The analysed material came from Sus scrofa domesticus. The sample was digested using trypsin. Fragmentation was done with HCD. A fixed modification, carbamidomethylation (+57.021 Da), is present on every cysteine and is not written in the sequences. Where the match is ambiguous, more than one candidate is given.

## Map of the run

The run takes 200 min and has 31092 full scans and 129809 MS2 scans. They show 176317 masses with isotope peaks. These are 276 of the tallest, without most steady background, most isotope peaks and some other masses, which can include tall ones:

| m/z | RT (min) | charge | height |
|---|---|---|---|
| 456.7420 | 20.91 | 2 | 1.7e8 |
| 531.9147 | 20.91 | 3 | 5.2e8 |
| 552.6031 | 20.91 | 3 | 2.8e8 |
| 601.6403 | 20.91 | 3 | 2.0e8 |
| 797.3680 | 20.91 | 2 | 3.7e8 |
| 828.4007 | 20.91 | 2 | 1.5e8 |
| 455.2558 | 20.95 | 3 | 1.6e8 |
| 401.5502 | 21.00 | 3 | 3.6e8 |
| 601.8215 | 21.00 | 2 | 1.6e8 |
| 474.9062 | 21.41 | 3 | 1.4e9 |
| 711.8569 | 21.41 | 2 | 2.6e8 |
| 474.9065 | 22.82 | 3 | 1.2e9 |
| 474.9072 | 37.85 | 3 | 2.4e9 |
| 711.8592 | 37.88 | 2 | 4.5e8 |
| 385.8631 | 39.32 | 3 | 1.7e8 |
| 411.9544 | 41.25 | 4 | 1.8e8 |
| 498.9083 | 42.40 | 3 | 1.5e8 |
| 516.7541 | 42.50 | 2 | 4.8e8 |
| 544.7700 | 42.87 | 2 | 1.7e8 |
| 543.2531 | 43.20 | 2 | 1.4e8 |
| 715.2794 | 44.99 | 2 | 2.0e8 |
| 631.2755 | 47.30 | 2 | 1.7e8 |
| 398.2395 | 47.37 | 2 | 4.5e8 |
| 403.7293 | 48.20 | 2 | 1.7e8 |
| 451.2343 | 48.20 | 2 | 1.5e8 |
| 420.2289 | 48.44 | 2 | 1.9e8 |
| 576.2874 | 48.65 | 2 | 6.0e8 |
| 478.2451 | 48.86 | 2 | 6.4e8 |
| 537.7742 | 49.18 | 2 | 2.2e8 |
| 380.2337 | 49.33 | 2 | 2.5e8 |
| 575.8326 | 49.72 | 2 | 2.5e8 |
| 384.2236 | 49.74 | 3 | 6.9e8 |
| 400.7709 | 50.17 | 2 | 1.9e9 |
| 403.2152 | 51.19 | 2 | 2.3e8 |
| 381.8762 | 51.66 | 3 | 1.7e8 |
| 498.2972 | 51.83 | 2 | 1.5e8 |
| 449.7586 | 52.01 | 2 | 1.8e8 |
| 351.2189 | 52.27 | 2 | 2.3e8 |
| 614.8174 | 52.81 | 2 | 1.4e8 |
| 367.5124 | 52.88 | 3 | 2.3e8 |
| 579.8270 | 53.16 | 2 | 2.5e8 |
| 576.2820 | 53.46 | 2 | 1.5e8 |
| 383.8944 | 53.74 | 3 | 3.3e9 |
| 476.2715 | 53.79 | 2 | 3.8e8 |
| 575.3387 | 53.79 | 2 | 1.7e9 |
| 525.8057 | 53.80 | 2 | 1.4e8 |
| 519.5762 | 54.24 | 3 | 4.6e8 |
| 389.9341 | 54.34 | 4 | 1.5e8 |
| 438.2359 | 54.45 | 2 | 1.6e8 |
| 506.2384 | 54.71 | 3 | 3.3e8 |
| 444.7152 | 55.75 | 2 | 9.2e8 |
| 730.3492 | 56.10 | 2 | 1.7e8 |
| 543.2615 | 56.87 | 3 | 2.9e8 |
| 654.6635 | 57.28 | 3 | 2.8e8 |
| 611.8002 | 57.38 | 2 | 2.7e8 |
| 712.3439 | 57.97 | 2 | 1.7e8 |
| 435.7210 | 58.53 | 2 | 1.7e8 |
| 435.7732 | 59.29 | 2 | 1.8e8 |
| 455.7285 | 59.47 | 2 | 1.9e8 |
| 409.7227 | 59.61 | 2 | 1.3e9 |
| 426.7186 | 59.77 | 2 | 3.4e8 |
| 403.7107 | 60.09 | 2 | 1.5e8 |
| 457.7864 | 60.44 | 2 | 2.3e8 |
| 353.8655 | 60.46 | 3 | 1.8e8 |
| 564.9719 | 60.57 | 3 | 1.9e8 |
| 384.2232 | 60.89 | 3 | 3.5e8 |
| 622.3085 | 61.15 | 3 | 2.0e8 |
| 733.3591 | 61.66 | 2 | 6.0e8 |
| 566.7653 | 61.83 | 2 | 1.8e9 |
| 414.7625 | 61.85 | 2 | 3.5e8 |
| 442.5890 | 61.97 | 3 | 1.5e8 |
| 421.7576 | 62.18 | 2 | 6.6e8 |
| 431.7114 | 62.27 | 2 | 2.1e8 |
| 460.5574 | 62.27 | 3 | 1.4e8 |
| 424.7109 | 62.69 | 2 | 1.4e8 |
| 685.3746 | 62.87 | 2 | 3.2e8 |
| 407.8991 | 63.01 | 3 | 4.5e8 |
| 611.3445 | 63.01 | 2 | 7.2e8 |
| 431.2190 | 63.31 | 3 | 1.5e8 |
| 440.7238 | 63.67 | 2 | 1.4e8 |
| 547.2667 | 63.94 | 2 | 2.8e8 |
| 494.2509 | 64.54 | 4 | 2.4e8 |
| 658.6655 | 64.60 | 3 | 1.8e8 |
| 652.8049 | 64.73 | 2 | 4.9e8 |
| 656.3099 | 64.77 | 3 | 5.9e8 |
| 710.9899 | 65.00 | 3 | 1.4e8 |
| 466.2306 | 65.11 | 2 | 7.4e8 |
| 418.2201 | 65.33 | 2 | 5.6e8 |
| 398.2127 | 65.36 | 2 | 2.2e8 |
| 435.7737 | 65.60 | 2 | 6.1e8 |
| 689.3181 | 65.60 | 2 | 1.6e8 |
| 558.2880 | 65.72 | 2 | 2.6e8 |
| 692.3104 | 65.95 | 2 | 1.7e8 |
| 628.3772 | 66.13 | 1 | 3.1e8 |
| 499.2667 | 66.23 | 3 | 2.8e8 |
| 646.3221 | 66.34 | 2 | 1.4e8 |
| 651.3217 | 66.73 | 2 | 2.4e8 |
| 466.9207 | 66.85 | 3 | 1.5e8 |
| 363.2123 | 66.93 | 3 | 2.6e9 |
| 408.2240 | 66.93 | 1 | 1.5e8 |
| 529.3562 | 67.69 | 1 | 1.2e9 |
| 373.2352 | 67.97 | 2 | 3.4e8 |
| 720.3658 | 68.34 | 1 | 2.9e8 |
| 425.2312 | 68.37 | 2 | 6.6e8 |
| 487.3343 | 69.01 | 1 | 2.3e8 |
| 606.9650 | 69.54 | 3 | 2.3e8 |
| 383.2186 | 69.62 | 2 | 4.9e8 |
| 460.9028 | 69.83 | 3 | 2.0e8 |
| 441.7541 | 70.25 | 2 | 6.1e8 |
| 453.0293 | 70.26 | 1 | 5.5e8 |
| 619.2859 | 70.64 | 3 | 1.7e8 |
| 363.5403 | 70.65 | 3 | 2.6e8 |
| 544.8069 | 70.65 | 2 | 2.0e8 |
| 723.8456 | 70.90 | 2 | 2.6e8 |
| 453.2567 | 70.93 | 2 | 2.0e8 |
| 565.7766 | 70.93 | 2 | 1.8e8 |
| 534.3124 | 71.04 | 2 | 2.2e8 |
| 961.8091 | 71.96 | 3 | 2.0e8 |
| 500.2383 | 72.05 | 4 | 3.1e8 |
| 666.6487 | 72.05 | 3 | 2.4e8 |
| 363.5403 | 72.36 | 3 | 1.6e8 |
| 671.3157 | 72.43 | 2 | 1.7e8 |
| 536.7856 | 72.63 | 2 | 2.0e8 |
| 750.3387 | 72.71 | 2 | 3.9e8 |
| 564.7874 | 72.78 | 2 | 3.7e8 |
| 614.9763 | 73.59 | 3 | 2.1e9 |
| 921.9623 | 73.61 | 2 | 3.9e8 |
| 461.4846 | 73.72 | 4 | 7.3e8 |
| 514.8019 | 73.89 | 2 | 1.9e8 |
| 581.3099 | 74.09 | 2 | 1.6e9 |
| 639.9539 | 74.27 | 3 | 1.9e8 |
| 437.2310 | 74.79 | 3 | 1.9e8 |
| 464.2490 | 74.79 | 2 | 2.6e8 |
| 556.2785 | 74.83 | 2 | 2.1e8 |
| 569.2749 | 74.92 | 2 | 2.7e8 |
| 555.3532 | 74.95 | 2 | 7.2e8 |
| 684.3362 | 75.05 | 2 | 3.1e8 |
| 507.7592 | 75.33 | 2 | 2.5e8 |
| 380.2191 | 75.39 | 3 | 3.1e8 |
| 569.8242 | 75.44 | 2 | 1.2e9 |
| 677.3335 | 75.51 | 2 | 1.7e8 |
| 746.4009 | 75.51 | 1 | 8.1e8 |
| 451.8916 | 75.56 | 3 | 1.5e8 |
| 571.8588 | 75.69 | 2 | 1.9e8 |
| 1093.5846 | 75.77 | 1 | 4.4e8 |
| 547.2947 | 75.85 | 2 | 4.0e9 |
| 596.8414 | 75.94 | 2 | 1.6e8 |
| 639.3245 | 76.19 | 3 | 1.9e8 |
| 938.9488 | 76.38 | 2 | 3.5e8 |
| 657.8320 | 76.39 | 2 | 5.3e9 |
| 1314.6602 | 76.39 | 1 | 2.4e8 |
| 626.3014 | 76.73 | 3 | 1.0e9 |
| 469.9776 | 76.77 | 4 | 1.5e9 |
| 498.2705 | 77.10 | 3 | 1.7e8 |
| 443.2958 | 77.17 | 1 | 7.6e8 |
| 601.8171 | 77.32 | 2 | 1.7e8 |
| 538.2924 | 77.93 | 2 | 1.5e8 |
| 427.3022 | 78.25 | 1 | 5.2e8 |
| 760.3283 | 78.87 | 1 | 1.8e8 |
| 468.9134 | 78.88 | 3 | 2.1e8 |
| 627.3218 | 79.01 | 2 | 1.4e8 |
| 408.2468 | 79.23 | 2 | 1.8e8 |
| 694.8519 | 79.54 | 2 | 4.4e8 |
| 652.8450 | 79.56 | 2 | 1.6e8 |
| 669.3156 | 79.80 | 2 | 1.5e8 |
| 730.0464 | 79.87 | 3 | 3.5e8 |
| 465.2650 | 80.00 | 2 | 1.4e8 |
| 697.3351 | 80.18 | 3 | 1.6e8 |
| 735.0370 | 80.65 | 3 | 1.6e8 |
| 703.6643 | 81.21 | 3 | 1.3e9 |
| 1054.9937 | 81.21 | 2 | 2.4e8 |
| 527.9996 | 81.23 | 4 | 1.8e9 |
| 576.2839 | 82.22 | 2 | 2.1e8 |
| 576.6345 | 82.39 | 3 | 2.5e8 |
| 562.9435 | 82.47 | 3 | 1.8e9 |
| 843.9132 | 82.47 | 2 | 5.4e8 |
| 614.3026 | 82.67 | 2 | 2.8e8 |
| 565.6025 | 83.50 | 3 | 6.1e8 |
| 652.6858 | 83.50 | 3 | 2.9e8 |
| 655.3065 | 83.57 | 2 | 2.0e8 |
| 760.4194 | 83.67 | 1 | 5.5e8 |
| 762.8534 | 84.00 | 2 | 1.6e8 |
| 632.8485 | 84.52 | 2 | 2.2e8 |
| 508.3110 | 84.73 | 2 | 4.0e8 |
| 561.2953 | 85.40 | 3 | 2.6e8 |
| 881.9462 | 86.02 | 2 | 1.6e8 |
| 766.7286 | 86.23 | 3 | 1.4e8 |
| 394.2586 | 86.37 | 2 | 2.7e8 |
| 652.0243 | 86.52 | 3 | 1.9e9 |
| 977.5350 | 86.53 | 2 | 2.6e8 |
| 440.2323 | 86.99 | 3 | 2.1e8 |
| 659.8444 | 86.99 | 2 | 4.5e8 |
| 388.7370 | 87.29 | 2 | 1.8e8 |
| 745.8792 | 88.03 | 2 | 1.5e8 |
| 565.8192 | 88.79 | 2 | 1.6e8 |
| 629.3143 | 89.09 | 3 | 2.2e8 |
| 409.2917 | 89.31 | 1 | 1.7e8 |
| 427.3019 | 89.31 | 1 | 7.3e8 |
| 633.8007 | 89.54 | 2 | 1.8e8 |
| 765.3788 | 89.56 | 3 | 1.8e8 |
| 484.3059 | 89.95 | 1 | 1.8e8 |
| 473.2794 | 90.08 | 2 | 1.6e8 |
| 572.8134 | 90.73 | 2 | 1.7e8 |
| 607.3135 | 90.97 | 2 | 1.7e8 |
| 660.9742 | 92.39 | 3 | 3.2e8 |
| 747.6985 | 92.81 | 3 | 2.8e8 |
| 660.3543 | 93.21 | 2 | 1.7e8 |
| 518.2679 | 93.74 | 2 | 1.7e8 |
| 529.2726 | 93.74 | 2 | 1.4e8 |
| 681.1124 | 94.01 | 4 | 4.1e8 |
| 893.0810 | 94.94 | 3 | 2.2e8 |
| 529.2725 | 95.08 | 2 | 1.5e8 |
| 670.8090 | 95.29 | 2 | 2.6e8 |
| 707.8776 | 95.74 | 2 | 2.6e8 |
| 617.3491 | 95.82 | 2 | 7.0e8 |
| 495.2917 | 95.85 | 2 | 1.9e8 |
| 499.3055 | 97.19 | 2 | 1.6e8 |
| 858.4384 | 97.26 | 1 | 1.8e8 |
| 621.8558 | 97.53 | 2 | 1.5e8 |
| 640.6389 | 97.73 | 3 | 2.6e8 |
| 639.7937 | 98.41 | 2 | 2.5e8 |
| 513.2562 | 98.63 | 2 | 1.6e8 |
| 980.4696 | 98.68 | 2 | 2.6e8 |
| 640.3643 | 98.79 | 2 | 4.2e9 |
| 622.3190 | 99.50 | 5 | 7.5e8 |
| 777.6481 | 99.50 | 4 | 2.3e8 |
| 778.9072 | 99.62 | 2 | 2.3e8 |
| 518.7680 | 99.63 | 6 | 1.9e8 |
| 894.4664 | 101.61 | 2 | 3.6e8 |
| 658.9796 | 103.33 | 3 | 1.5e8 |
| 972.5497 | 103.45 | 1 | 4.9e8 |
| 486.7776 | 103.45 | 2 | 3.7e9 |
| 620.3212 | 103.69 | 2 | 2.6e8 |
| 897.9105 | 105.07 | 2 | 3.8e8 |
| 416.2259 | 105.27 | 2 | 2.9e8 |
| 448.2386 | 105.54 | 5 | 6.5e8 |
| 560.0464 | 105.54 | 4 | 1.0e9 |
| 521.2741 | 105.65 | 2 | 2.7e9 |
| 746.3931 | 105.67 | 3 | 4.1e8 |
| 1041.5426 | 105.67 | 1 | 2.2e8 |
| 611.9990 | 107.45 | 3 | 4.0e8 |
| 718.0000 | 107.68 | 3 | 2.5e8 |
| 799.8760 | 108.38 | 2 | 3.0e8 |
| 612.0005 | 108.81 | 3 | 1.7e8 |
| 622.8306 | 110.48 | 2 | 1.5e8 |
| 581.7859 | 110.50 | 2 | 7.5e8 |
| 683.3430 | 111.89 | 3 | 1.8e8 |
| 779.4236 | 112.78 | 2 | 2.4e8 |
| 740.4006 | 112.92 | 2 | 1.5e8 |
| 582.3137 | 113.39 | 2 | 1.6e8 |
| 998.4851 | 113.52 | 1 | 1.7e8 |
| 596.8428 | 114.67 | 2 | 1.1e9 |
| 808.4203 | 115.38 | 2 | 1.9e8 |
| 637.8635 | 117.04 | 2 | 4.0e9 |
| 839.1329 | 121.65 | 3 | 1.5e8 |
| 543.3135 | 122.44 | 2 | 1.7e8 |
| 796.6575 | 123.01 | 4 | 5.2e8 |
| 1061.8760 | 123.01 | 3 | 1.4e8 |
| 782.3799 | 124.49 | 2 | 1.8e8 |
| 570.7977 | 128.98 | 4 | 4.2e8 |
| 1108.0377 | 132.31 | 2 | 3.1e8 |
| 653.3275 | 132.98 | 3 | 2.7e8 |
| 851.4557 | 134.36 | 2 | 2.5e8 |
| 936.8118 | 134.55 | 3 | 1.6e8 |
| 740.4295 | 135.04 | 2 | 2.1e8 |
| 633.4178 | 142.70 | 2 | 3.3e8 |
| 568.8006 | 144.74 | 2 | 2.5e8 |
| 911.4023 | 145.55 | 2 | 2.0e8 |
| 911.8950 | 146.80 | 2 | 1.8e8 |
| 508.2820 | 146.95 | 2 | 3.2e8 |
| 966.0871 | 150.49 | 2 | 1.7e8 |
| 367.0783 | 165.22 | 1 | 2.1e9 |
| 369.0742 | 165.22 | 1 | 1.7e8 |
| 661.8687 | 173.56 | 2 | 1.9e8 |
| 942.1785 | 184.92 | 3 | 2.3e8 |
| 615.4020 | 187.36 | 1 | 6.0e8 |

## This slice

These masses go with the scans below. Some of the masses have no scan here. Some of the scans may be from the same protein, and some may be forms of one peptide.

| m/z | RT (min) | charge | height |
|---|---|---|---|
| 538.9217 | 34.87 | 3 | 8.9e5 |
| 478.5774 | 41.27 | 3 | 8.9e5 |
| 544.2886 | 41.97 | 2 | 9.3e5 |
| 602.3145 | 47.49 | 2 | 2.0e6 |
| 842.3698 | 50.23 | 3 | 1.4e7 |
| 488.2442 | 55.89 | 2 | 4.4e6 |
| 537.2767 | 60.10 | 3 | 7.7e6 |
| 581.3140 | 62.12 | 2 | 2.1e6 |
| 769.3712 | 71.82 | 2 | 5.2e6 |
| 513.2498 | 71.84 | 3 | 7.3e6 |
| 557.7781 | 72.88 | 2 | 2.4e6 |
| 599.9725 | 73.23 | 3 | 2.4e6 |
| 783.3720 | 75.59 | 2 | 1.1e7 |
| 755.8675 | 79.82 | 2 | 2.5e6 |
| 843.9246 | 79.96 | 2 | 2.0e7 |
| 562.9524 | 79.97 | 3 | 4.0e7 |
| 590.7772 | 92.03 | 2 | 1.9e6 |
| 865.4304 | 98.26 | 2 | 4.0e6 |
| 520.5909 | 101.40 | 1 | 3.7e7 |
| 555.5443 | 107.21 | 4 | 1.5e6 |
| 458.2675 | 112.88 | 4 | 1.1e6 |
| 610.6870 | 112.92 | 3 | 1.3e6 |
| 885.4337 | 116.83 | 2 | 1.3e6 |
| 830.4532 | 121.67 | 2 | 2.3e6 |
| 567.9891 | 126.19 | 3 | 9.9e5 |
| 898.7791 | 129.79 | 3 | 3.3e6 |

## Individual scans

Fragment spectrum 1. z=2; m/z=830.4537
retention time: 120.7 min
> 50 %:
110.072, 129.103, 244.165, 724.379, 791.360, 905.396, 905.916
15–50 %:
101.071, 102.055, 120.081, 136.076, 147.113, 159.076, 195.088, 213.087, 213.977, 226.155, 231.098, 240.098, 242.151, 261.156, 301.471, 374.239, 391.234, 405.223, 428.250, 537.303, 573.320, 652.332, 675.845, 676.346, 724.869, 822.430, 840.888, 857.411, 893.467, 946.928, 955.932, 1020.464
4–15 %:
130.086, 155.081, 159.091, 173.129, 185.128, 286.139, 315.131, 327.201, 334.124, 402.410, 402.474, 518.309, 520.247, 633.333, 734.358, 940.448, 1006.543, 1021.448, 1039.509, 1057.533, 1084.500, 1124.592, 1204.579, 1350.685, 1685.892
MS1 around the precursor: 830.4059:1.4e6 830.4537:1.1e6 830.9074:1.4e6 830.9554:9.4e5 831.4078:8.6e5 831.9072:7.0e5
Proposed sequence: VIPPEGYDVVTVFPK, 90%
Protein: PDZ and LIM domain 1 (PDLIM1, A0A8D1IC98)
Annotation:
724.38  y13^2+
244.17  y2
129.10  y1-18
120.08  F immonium
102.06  E immonium
136.08  Y immonium
676.35  y12^2+ 13C
147.11  y1
391.23  y3
226.16  y2-18
675.85  y12^2+
1124.59  y10
130.09  y1-17
1350.69  y12

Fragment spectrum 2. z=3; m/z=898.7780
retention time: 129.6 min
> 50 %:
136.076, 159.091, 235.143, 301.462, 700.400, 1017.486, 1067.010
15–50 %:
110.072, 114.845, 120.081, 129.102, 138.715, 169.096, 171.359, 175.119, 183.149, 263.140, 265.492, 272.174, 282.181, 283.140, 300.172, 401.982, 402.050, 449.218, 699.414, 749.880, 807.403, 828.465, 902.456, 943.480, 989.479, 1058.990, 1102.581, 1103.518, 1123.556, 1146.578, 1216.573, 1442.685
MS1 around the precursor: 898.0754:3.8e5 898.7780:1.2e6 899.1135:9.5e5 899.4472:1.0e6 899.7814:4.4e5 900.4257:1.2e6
Proposed sequence: YVWLVYEQDGPLKCDEPILSNR, 99%
Protein: Phosphatidylethanolamine-binding protein 1 (PEBP1, A0A8D1IYQ4)
Annotation:
159.09  W immonium
1017.49  y17^2+
1067.01  y18^2+
235.14  a2
136.08  Y immonium
1123.56  y19^2+
1103.52  y9
699.41  y6
300.17  internal WL
449.22  b3
272.17  internal WL-28
175.12  y1
943.48  y8
263.14  b2
828.47  y7
749.88  y13^2+
807.40  y14^2+

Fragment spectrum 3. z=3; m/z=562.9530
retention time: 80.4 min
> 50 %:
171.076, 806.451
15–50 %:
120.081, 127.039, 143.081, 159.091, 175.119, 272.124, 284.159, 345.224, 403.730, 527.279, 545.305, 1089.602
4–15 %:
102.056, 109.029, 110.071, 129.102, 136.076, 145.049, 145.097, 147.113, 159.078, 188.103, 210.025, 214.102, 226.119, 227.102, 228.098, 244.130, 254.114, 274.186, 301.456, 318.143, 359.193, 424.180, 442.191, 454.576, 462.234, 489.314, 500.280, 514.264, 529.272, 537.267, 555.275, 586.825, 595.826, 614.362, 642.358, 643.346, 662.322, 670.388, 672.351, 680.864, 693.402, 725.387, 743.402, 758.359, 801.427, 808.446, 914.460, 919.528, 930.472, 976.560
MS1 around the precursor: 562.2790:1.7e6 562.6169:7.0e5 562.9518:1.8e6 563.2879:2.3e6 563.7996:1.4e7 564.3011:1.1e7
Proposed sequence: SRPTSITWDGLNPDK, 90%
Protein: Phosphatidylethanolamine-binding protein 1 (PEBP1, A0A8D1IYQ4)
Annotation:
159.09  W immonium
359.19  y3
758.36  y7
642.36  b6
743.40  b7
244.13  y2-18
643.35  y6
614.36  a6
529.27  b5
129.10  y1-18
147.11  y1
725.39  b7-18

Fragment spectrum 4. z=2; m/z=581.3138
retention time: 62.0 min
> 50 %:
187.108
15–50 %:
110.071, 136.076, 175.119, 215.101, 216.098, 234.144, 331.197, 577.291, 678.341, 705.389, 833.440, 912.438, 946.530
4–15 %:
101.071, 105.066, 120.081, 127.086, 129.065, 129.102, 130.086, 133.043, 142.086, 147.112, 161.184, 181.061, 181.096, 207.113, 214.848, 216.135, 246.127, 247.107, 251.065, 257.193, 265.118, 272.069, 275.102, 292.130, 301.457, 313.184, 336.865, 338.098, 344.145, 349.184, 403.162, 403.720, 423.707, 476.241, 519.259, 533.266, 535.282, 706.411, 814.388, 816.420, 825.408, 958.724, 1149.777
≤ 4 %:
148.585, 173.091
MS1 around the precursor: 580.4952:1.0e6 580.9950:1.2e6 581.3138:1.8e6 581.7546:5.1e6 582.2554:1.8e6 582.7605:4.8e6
Proposed sequence: SQLQGLSVSSR, 99%
Protein: Laminin subunit alpha-3 (LAMA3, F1SBB3)
Annotation:
216.10  b2
705.39  y7
946.53  y9
833.44  y8
175.12  y1
101.07  Q immonium
535.28  y5
816.42  y8-17
349.18  y3
Further peaks fit a co-eluting peptide: DVEYQCIADNCHSHAGMPSK/4 at m/z 580.49, with y1 147.11, b2 215.10, y2 234.14, y3 331.20, b3 344.15, y5 519.26, y8 814.39

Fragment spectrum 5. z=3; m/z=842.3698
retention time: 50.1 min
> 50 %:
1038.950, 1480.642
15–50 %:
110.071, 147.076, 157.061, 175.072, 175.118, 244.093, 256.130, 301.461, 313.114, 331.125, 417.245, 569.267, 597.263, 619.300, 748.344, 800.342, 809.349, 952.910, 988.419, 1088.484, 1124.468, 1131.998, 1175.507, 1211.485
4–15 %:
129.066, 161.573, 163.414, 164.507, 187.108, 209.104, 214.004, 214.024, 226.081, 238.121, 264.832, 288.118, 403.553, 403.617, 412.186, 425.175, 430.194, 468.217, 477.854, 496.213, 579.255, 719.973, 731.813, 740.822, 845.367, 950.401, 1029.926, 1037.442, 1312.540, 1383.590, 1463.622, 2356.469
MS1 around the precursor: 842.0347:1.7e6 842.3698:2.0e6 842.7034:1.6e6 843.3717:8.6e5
Proposed sequence: SSSSVTASEAHPATSSSSDESDLER isolated at M+1, 99%
Protein: Vasodilator-stimulated phosphoprotein (VASP, A0A8D1F6U7)
Annotation:
1480.64  y14
1038.95  y20^2+
244.09  b3-18
175.07  b2
331.13  b4-18
417.25  y3
952.91  y18^2+
147.08  a2
1088.48  y21^2+
800.34  y15-18^2+
988.42  y19^2+
748.34  y6
110.07  H immonium
1175.51  b24^2+
619.30  y5
809.35  y15^2+
1132.00  y22^2+
1124.47  y10
157.06  b2-18
1211.49  y11
175.12  y1
1312.54  y12
740.82  y14^2+
430.19  b5-18
425.18  internal SEAH
187.11  internal SV
845.37  y7-18
1383.59  y13
1037.44  y9
209.10  internal AH
1029.93  y20-18^2+
288.12  internal ASE
731.81  y14-18^2+
950.40  y8
1463.62  y14-17

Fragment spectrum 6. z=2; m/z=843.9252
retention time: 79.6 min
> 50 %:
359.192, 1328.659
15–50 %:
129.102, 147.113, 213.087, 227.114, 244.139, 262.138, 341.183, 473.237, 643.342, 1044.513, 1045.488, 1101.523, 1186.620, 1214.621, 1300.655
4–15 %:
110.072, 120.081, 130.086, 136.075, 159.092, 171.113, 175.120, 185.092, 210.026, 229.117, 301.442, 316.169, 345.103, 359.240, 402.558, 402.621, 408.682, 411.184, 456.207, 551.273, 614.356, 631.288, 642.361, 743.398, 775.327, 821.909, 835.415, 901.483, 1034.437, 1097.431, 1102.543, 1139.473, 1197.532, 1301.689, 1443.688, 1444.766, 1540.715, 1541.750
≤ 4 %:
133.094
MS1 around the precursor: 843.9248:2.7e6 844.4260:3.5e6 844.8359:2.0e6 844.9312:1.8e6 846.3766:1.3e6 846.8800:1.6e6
Same neutral mass as scan 3, in a different charge state. Recurring here: scan 3's b6, b7, y1, y3 and y6.
Proposed sequence: SRPTSITWDGLNPDK, 99%
Protein: Phosphatidylethanolamine-binding protein 1 (PEBP1, A0A8D1IYQ4)
Annotation:
359.19  y3
1328.66  b12
1044.51  b9
147.11  y1
1186.62  a11
227.11  b2-17
1101.52  b10
643.34  y6
262.14  y2
1214.62  b11
473.24  y4
1045.49  y9
244.14  b2
341.18  y3-18
129.10  y1-18
1300.66  a12
213.09  internal PD
130.09  y1-17
743.40  b7
185.09  internal PD-28
835.42  precursor-17^2+
1443.69  y13
551.27  b10^2+
1540.72  b14
456.21  y4-17
159.09  W immonium
642.36  b6
171.11  internal GL

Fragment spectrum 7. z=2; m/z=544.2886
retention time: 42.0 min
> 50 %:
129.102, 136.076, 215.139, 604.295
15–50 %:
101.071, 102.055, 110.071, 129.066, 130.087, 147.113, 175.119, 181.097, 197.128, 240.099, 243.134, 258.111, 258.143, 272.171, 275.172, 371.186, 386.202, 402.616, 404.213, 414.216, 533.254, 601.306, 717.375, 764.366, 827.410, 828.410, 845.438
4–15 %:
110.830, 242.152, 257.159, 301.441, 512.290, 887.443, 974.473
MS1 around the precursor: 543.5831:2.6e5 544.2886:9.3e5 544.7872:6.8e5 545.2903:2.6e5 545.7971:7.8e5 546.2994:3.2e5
Proposed sequence: LEQIAEEQK, 90%
Protein: RALY heterogeneous nuclear ribonucleoprotein (RALY, A0A8D1MJJ9)
Annotation:
604.30  y5
215.14  a2
129.10  y1-18
717.38  y6
845.44  y7
243.13  b2
101.07  Q immonium
533.25  y4
828.41  y7-17
147.11  y1
275.17  y2
371.19  b3
386.20  y3-18
414.22  y7-18^2+
102.06  E immonium
240.10  internal EQ-18
258.14  y2-17
404.21  y3
258.11  internal EQ
827.41  y7-18
130.09  y1-17
257.16  y2-18
974.47  y8

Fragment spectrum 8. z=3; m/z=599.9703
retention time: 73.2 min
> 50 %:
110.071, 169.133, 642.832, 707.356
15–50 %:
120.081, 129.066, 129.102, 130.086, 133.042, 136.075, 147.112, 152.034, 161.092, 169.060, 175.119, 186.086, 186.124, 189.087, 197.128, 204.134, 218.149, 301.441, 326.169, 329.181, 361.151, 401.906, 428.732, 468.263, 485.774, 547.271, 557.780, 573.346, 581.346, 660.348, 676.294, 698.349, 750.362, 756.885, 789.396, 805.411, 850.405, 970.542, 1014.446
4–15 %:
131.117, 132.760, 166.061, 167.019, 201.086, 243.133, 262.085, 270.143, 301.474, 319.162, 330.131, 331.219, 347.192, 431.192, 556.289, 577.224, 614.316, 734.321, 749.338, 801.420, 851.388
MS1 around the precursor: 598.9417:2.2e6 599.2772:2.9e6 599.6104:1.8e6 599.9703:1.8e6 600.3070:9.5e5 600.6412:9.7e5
Proposed sequence: TSPVEGLSGNPADIERR, 90%
Protein: Plasma membrane calcium-transporting ATPase 1 (ATP2B1, P23220)
Annotation:
707.36  y13^2+
642.83  y12^2+
756.89  y14^2+
175.12  y1
805.41  y15^2+
557.78  y10^2+
698.35  y13-18^2+
161.09  a2
428.73  y7^2+
326.17  internal PVE
573.35  y4
189.09  b2
614.32  y11^2+
331.22  y2

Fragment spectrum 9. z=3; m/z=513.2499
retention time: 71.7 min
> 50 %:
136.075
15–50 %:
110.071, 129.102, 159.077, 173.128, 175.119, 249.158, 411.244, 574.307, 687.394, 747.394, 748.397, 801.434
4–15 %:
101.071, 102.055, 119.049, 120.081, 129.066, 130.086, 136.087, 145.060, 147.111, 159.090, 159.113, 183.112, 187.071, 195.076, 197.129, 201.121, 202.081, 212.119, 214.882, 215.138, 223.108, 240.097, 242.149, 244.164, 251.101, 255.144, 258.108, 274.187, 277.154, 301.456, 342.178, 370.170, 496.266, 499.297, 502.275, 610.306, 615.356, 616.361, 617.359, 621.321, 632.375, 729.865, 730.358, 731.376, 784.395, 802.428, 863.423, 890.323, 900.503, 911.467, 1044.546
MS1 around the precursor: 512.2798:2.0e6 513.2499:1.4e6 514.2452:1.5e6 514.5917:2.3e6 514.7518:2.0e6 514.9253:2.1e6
Proposed sequence: DAYSGGSVNLYHVR, 99%
Protein: Proteasome subunit beta (PSMB5, A0A4X1V3T5)
Annotation:
136.08  Y immonium
801.43  y6
574.31  y4
110.07  H immonium
175.12  y1
159.08  a2
411.24  y3
687.39  y5
249.16  internal LY-28
187.07  b2
223.11  internal YS-28
277.15  internal LY
900.50  y7
274.19  y2
1044.55  y9
202.08  internal SGG
251.10  internal YS
145.06  internal SG

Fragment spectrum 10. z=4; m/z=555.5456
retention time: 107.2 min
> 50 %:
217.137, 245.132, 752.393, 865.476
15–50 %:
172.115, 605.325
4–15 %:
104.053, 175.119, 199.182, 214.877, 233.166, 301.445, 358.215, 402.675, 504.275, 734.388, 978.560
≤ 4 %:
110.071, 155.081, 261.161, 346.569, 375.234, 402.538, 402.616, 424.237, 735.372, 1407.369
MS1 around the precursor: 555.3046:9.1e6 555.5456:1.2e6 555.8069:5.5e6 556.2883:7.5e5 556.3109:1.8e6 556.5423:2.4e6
Proposed sequence: none found
Seems to contain ions of: MLLFTEVTR/2 at m/z 555.31, with y1 175.12, b2 245.13, b3 358.22, y3 375.23, y4 504.28, y5 605.33, b6 735.37, y6 752.39, y7 865.48, y8 978.56

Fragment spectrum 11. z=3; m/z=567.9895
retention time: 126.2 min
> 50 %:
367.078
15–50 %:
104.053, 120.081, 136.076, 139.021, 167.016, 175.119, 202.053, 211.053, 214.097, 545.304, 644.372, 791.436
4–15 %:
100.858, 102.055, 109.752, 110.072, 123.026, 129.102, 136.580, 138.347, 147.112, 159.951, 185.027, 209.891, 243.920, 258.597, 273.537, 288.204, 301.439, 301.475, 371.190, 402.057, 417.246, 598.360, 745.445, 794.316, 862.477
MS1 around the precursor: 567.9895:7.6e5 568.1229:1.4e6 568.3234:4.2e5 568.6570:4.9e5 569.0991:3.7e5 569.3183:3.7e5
Proposed sequence: VKQEIIEAFVQELR, 99%
Protein: Vasodilator-stimulated phosphoprotein (VASP, A0A8D1F6U7)
Annotation:
120.08  F immonium
175.12  y1
545.30  y4
644.37  y5
791.44  y6
862.48  y7
288.20  y2
102.06  E immonium
417.25  y3
598.36  b5
371.19  internal QEI

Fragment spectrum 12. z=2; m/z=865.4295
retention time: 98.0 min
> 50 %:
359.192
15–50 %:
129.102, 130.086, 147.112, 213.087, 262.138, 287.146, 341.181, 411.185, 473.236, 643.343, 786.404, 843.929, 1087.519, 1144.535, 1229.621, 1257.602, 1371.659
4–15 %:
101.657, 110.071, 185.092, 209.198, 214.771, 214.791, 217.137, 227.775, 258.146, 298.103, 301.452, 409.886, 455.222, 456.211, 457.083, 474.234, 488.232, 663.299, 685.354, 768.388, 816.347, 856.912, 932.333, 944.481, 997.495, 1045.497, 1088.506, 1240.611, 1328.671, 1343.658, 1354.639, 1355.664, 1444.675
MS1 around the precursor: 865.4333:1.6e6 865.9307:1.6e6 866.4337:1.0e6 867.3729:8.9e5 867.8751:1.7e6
Compared with scan 3, this peptide measures about 43.01 Da heavier. Shared peaks include scan 3's y1, y3 and y6. Moved by the same mass: scan 3's b6 to 685.35, b7 to 786.40.
Proposed sequence: (carb)-SRPTSITWDGLNPDK, 85%
Protein: Phosphatidylethanolamine-binding protein 1 (PEBP1, A0A8D1IYQ4)
Annotation:
359.19  y3
1087.52  b9
1371.66  b12
147.11  y1
643.34  y6
262.14  y2
1144.54  b10
473.24  y4
287.15  b2
1257.60  b11
213.09  internal PD
129.10  y1-18
786.40  b7
1229.62  a11
130.09  y1-17
341.18  y3-18
456.21  y4-17
1354.64  b12-17
1328.67  y12-18
685.35  b6
1045.50  y9
185.09  internal PD-28
1240.61  b11-17
455.22  y4-18
856.91  precursor-17^2+
768.39  b7-18

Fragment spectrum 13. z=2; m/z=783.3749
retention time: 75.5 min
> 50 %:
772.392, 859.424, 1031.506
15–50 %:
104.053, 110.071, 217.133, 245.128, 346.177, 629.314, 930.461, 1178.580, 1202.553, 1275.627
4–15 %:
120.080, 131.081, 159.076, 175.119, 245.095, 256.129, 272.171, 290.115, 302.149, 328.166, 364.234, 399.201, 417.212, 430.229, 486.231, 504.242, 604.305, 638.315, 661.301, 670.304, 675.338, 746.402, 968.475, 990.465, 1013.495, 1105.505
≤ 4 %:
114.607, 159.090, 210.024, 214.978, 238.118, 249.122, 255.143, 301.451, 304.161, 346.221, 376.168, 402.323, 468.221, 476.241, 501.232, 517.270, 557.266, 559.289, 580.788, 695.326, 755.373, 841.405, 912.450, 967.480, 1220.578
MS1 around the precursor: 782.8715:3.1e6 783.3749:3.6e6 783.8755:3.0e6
Proposed sequence: SAMPFTASPASSASPR isolated at M+1, 99%
Protein: PDZ and LIM domain 1 (PDLIM1, A0A8D1IC98)
Annotation:
772.39  y8
859.42  y9
1031.51  y11
930.46  y10
217.13  internal PF-28
1275.63  y13
245.13  internal PF
104.05  M immonium
1178.58  y12
346.18  internal PFT
629.31  y13-18^2+
328.17  internal PFT-18
159.08  b2
504.24  internal PFTAS
638.32  y13^2+
604.31  y6
272.17  y2
417.21  internal PFTA
120.08  F immonium
290.12  b3
175.12  y1
131.08  a2
1013.50  y11-18
256.13  internal ASP
675.34  y7
912.45  y10-18
517.27  y5
376.17  internal MPF
580.79  y12-18^2+
755.37  y8-17
841.41  y9-18
249.12  internal FT
238.12  internal ASP-18
255.14  y2-17
501.23  internal PASSAS
695.33  y14-17^2+

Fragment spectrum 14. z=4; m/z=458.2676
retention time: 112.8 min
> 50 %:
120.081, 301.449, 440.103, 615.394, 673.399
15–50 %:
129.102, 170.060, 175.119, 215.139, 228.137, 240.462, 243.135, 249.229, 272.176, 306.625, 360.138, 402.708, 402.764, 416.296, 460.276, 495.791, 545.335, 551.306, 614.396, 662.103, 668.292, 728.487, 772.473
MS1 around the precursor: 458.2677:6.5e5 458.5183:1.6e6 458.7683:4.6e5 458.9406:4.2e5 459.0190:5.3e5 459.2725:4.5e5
Compared with scan 11, the neutral mass is about 128.09 Da heavier. Moved by the same mass: scan 11's y2 to 416.30 (y3 here), y3 to 545.34 (y4 here), y4 to 673.40 (y5 here), y5 to 772.47 (y6 here).
Proposed sequence: VKQEIIEAFVQELRK, 99%
Protein: Vasodilator-stimulated phosphoprotein (VASP, A0A8D1F6U7)
Annotation:
673.40  y5
120.08  F immonium
551.31  y9-18^2+
129.10  y1-18
243.14  b4^2+
545.34  y4
416.30  y3
495.79  y8^2+
460.28  y7^2+
772.47  y6

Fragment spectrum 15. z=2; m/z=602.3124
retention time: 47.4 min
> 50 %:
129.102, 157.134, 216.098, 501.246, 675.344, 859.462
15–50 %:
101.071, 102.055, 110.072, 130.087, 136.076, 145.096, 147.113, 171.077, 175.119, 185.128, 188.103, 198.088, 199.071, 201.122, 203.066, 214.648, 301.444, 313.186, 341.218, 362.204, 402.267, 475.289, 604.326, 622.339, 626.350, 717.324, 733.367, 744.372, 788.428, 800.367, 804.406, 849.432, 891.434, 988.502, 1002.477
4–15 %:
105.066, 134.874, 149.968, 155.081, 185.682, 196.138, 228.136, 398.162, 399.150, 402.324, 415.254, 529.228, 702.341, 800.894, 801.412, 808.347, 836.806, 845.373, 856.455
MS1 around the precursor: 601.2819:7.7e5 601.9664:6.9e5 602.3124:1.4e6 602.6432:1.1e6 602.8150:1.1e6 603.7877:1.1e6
Proposed sequence: AIQSAEELNTK, 99%
Protein: Laminin subunit alpha-3 (LAMA3, F1SBB3)
Annotation:
157.13  a2
129.10  y1-18
501.25  y9-18^2+
891.43  y8
362.20  y3
101.07  Q immonium
1002.48  y9-17
733.37  y6
147.11  y1
102.06  E immonium
804.41  y7
185.13  b2
130.09  y1-17
604.33  y5
475.29  y4
313.19  b3

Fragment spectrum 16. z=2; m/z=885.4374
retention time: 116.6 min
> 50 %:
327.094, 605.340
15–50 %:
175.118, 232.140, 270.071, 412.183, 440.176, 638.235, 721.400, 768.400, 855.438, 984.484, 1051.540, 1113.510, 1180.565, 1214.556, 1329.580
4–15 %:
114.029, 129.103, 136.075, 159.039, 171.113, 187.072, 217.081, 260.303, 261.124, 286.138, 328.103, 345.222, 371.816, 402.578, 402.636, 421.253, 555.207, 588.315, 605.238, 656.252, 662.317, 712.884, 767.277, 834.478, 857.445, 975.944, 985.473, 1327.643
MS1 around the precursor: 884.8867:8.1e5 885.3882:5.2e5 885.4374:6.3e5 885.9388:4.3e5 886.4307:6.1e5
Proposed sequence: LGGSQFEGCISNVFVR, 99%
Protein: Laminin subunit alpha-3 (LAMA3, F1SBB3)
Annotation:
1051.54  y9
1180.57  y10
175.12  y1
721.40  y6
421.25  y3
834.48  y7
171.11  b2
1327.64  y11

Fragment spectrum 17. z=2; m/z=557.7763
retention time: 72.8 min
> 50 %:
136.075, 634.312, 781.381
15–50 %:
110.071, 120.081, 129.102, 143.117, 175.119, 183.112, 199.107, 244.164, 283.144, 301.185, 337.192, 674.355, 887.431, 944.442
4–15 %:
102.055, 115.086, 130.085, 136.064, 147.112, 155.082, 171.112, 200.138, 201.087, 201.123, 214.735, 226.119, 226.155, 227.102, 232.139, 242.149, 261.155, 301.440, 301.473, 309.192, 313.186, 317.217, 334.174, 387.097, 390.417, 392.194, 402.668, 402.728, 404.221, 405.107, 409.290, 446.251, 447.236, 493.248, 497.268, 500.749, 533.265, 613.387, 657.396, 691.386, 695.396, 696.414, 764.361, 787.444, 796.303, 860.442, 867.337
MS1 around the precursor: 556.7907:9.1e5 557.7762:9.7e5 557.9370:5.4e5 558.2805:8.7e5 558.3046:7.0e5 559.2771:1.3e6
Proposed sequence: GLYFTETQR, 90%
Protein: Laminin subunit alpha-3 (LAMA3, F1SBB3)
Annotation:
136.08  Y immonium
781.38  y6
634.31  y5
143.12  a2
120.08  F immonium
175.12  y1
944.44  y7
533.27  y4
171.11  b2
102.06  E immonium
404.22  y3
334.17  b3

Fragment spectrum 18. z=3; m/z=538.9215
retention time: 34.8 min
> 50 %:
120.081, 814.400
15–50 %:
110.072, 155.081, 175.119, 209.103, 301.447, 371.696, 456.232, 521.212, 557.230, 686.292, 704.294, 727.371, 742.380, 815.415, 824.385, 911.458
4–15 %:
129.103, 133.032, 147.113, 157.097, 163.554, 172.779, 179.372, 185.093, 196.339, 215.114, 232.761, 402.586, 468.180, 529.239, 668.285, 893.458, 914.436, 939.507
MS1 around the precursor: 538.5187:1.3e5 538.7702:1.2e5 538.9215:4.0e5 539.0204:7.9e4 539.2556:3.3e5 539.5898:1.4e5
Proposed sequence: HASSSSFPSGGSEHLK, 90%
Protein: Glutaredoxin 3 (A0A8D1IYL5)
Annotation:
120.08  F immonium
814.40  y8
110.07  H immonium
209.10  b2
727.37  y7
911.46  y9
557.23  b6
456.23  y9^2+
686.29  b7-18
704.29  b7
129.10  y1-18
147.11  y1
185.09  internal PS
529.24  a6
893.46  y9-18
157.10  internal PS-28

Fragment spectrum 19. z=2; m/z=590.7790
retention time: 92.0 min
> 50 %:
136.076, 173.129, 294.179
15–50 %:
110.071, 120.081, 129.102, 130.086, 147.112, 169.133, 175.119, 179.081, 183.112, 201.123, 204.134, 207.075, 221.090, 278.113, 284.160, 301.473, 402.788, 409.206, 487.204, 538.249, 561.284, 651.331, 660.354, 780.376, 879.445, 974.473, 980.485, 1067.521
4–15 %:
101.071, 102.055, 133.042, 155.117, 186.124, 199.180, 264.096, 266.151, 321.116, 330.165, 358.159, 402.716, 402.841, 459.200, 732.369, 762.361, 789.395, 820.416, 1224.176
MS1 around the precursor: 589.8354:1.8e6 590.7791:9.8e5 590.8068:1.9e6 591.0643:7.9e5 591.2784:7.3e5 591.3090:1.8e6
Proposed sequence: (carb)-YGGAEVDELGK, 85%
Protein: Phosphatidylethanolamine-binding protein 1 (PEBP1, A0A8D1IYQ4)
Annotation:
136.08  Y immonium
179.08  a1
129.10  y1-18
147.11  y1
974.47  y10
561.28  y5
130.09  y1-17
204.13  y2
660.35  y6
207.08  b1
358.16  internal DEL
789.40  y7
264.10  b2
321.12  b3
186.12  y2-18
102.06  E immonium

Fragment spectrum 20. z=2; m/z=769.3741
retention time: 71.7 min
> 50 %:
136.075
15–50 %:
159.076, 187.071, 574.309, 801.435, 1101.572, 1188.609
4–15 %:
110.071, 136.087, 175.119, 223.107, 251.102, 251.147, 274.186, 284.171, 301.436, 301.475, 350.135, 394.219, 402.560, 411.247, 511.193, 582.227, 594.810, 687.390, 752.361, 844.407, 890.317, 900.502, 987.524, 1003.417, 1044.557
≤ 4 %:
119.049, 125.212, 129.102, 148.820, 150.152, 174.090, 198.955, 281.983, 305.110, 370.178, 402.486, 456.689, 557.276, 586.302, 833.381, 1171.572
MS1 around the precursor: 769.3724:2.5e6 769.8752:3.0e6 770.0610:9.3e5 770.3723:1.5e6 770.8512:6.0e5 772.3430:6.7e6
Same neutral mass as scan 9, at another charge and at about the same time. Shared peaks include that scan's y1, y2, y3, y4, y5, y6, y7 and y9.
Proposed sequence: DAYSGGSVNLYHVR, 99%
Protein: Proteasome subunit beta (PSMB5, A0A4X1V3T5)
Annotation:
136.08  Y immonium
1188.61  y11
1101.57  y10
801.44  y6
574.31  y4
187.07  b2
159.08  a2
110.07  H immonium
1044.56  y9
411.25  y3
900.50  y7
274.19  y2
175.12  y1
687.39  y5
350.14  b3
987.52  y8
251.10  internal YS
594.81  y11^2+
223.11  internal YS-28
394.22  y3-17
586.30  y11-17^2+
557.28  y4-17
1171.57  y11-17

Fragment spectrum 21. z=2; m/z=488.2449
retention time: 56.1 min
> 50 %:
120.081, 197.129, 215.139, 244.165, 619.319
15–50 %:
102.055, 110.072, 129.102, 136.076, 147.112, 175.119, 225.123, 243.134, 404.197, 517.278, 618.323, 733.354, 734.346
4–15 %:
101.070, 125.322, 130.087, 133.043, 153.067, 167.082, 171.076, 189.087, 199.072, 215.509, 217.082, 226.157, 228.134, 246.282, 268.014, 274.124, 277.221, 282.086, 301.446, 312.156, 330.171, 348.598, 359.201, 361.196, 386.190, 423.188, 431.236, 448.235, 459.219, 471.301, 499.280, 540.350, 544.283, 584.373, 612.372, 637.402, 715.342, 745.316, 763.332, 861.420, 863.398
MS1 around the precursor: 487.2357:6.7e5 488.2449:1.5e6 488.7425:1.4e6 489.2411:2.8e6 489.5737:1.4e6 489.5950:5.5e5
Proposed sequence: ELDTICPK, 99%
Protein: Glutaredoxin 3 (A0A8D1IYL5)
Annotation:
215.14  a2
244.17  y2
129.10  y1-18
404.20  y3
733.35  y6
147.11  y1
618.32  y5
517.28  y4
102.06  a1
243.13  b2
225.12  b2-18
130.09  y1-17
133.04  C(cam) immonium
715.34  y6-18
226.16  y2-18

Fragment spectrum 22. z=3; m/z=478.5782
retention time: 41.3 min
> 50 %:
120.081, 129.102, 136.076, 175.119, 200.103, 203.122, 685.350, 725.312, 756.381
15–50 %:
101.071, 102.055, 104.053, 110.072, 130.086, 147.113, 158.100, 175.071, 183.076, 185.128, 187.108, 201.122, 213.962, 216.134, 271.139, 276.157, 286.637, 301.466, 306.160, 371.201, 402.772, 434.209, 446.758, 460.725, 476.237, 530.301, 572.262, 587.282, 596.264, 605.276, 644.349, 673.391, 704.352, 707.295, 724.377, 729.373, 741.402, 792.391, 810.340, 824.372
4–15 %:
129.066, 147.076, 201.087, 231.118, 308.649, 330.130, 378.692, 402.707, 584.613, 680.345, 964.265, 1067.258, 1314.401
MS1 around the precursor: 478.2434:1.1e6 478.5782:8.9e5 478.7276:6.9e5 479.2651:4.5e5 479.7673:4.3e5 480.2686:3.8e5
Proposed sequence: SSSKEPLVEEAEK isolated at M+1, 90%
Protein: Laminin subunit alpha-3 (LAMA3, F1SBB3)
Annotation:
129.10  y1-18
147.11  y1
605.28  y5
704.35  y6
729.37  b7
130.09  y1-17
102.06  E immonium
476.24  y4
276.16  y2
175.07  b2
147.08  a2
308.65  b6^2+

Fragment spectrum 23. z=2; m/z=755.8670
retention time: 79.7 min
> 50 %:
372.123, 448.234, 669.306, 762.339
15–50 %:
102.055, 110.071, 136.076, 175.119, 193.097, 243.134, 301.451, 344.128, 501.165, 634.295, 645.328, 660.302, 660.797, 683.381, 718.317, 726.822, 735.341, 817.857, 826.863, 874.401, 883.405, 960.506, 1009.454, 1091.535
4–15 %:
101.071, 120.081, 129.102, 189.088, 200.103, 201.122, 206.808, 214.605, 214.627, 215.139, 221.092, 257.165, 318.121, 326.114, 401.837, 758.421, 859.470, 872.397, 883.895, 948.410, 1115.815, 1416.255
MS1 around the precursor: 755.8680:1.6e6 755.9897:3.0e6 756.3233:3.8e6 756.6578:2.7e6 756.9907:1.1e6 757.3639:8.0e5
Proposed sequence: GYAQMTTLQNEVR, 99%
Protein: Laminin subunit alpha-3 (LAMA3, F1SBB3)
Annotation:
960.51  y8
175.12  y1
136.08  Y immonium
193.10  a2
1091.54  y9
102.06  E immonium
645.33  y5
859.47  y7
101.07  Q immonium
758.42  y6
221.09  b2
257.17  y2-17

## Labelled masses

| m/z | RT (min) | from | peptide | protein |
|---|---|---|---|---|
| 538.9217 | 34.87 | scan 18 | HASSSSFPSGGSEHLK | Glutaredoxin 3 (A0A8D1IYL5) |
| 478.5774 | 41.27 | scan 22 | SSSKEPLVEEAEK isolated at M+1 | LAMA3 |
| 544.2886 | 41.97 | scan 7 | LEQIAEEQK | RALY |
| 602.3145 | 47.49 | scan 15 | AIQSAEELNTK | LAMA3 |
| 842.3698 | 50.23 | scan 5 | SSSSVTASEAHPATSSSSDESDLER isolated at M+1 | VASP |
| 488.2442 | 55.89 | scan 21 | ELDTICPK | Glutaredoxin 3 (A0A8D1IYL5) |
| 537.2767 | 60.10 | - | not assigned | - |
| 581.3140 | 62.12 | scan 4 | SQLQGLSVSSR | LAMA3 |
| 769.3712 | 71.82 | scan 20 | DAYSGGSVNLYHVR | PSMB5 |
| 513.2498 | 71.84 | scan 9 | DAYSGGSVNLYHVR | PSMB5 |
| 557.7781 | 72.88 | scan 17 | GLYFTETQR | LAMA3 |
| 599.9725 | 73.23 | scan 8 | TSPVEGLSGNPADIERR | ATP2B1 |
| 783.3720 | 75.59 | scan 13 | SAMPFTASPASSASPR isolated at M+1 | PDLIM1 |
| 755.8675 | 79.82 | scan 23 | GYAQMTTLQNEVR | LAMA3 |
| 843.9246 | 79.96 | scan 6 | SRPTSITWDGLNPDK | PEBP1 |
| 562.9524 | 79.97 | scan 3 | SRPTSITWDGLNPDK | PEBP1 |
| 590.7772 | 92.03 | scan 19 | (carb)-YGGAEVDELGK | PEBP1 |
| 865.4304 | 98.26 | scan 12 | (carb)-SRPTSITWDGLNPDK | PEBP1 |
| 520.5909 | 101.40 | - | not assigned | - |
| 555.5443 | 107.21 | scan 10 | not assigned | - |
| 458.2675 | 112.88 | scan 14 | VKQEIIEAFVQELRK | VASP |
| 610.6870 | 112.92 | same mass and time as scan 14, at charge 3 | VKQEIIEAFVQELRK | VASP |
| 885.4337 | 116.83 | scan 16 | LGGSQFEGCISNVFVR | LAMA3 |
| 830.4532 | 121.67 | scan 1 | VIPPEGYDVVTVFPK | PDLIM1 |
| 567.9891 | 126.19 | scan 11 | VKQEIIEAFVQELR | VASP |
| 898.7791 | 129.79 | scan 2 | YVWLVYEQDGPLKCDEPILSNR | PEBP1 |

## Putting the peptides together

- Scans 1 and 13: 2 peptides of PDZ and LIM domain 1 (PDLIM1, A0A8D1IC98). These scans cover residues 294-309 and 486-500 of its 500 residues.
- Scans 2, 3, 6, 12 and 19: 3 peptides of Phosphatidylethanolamine-binding protein 1 (PEBP1, A0A8D1IYQ4). These scans cover residues 29-39, 48-62 and 120-141 of its 187 residues.
- Scans 4, 15, 16, 17, 22 and 23: 6 peptides of Laminin subunit alpha-3 (LAMA3, F1SBB3). These scans cover residues 768-780, 1631-1639, 1856-1866, 1937-1947, 2143-2155 and 2897-2912 of its 3345 residues.
- Scans 5, 11 and 14: 3 peptides of Vasodilator-stimulated phosphoprotein (VASP, A0A8D1F6U7). These scans cover residues 416-440 and 456-470 of its 474 residues.
- Scans 18 and 21: 2 peptides of Glutaredoxin 3 (A0A8D1IYL5). These scans cover residues 114-129 and 223-230 of its 468 residues.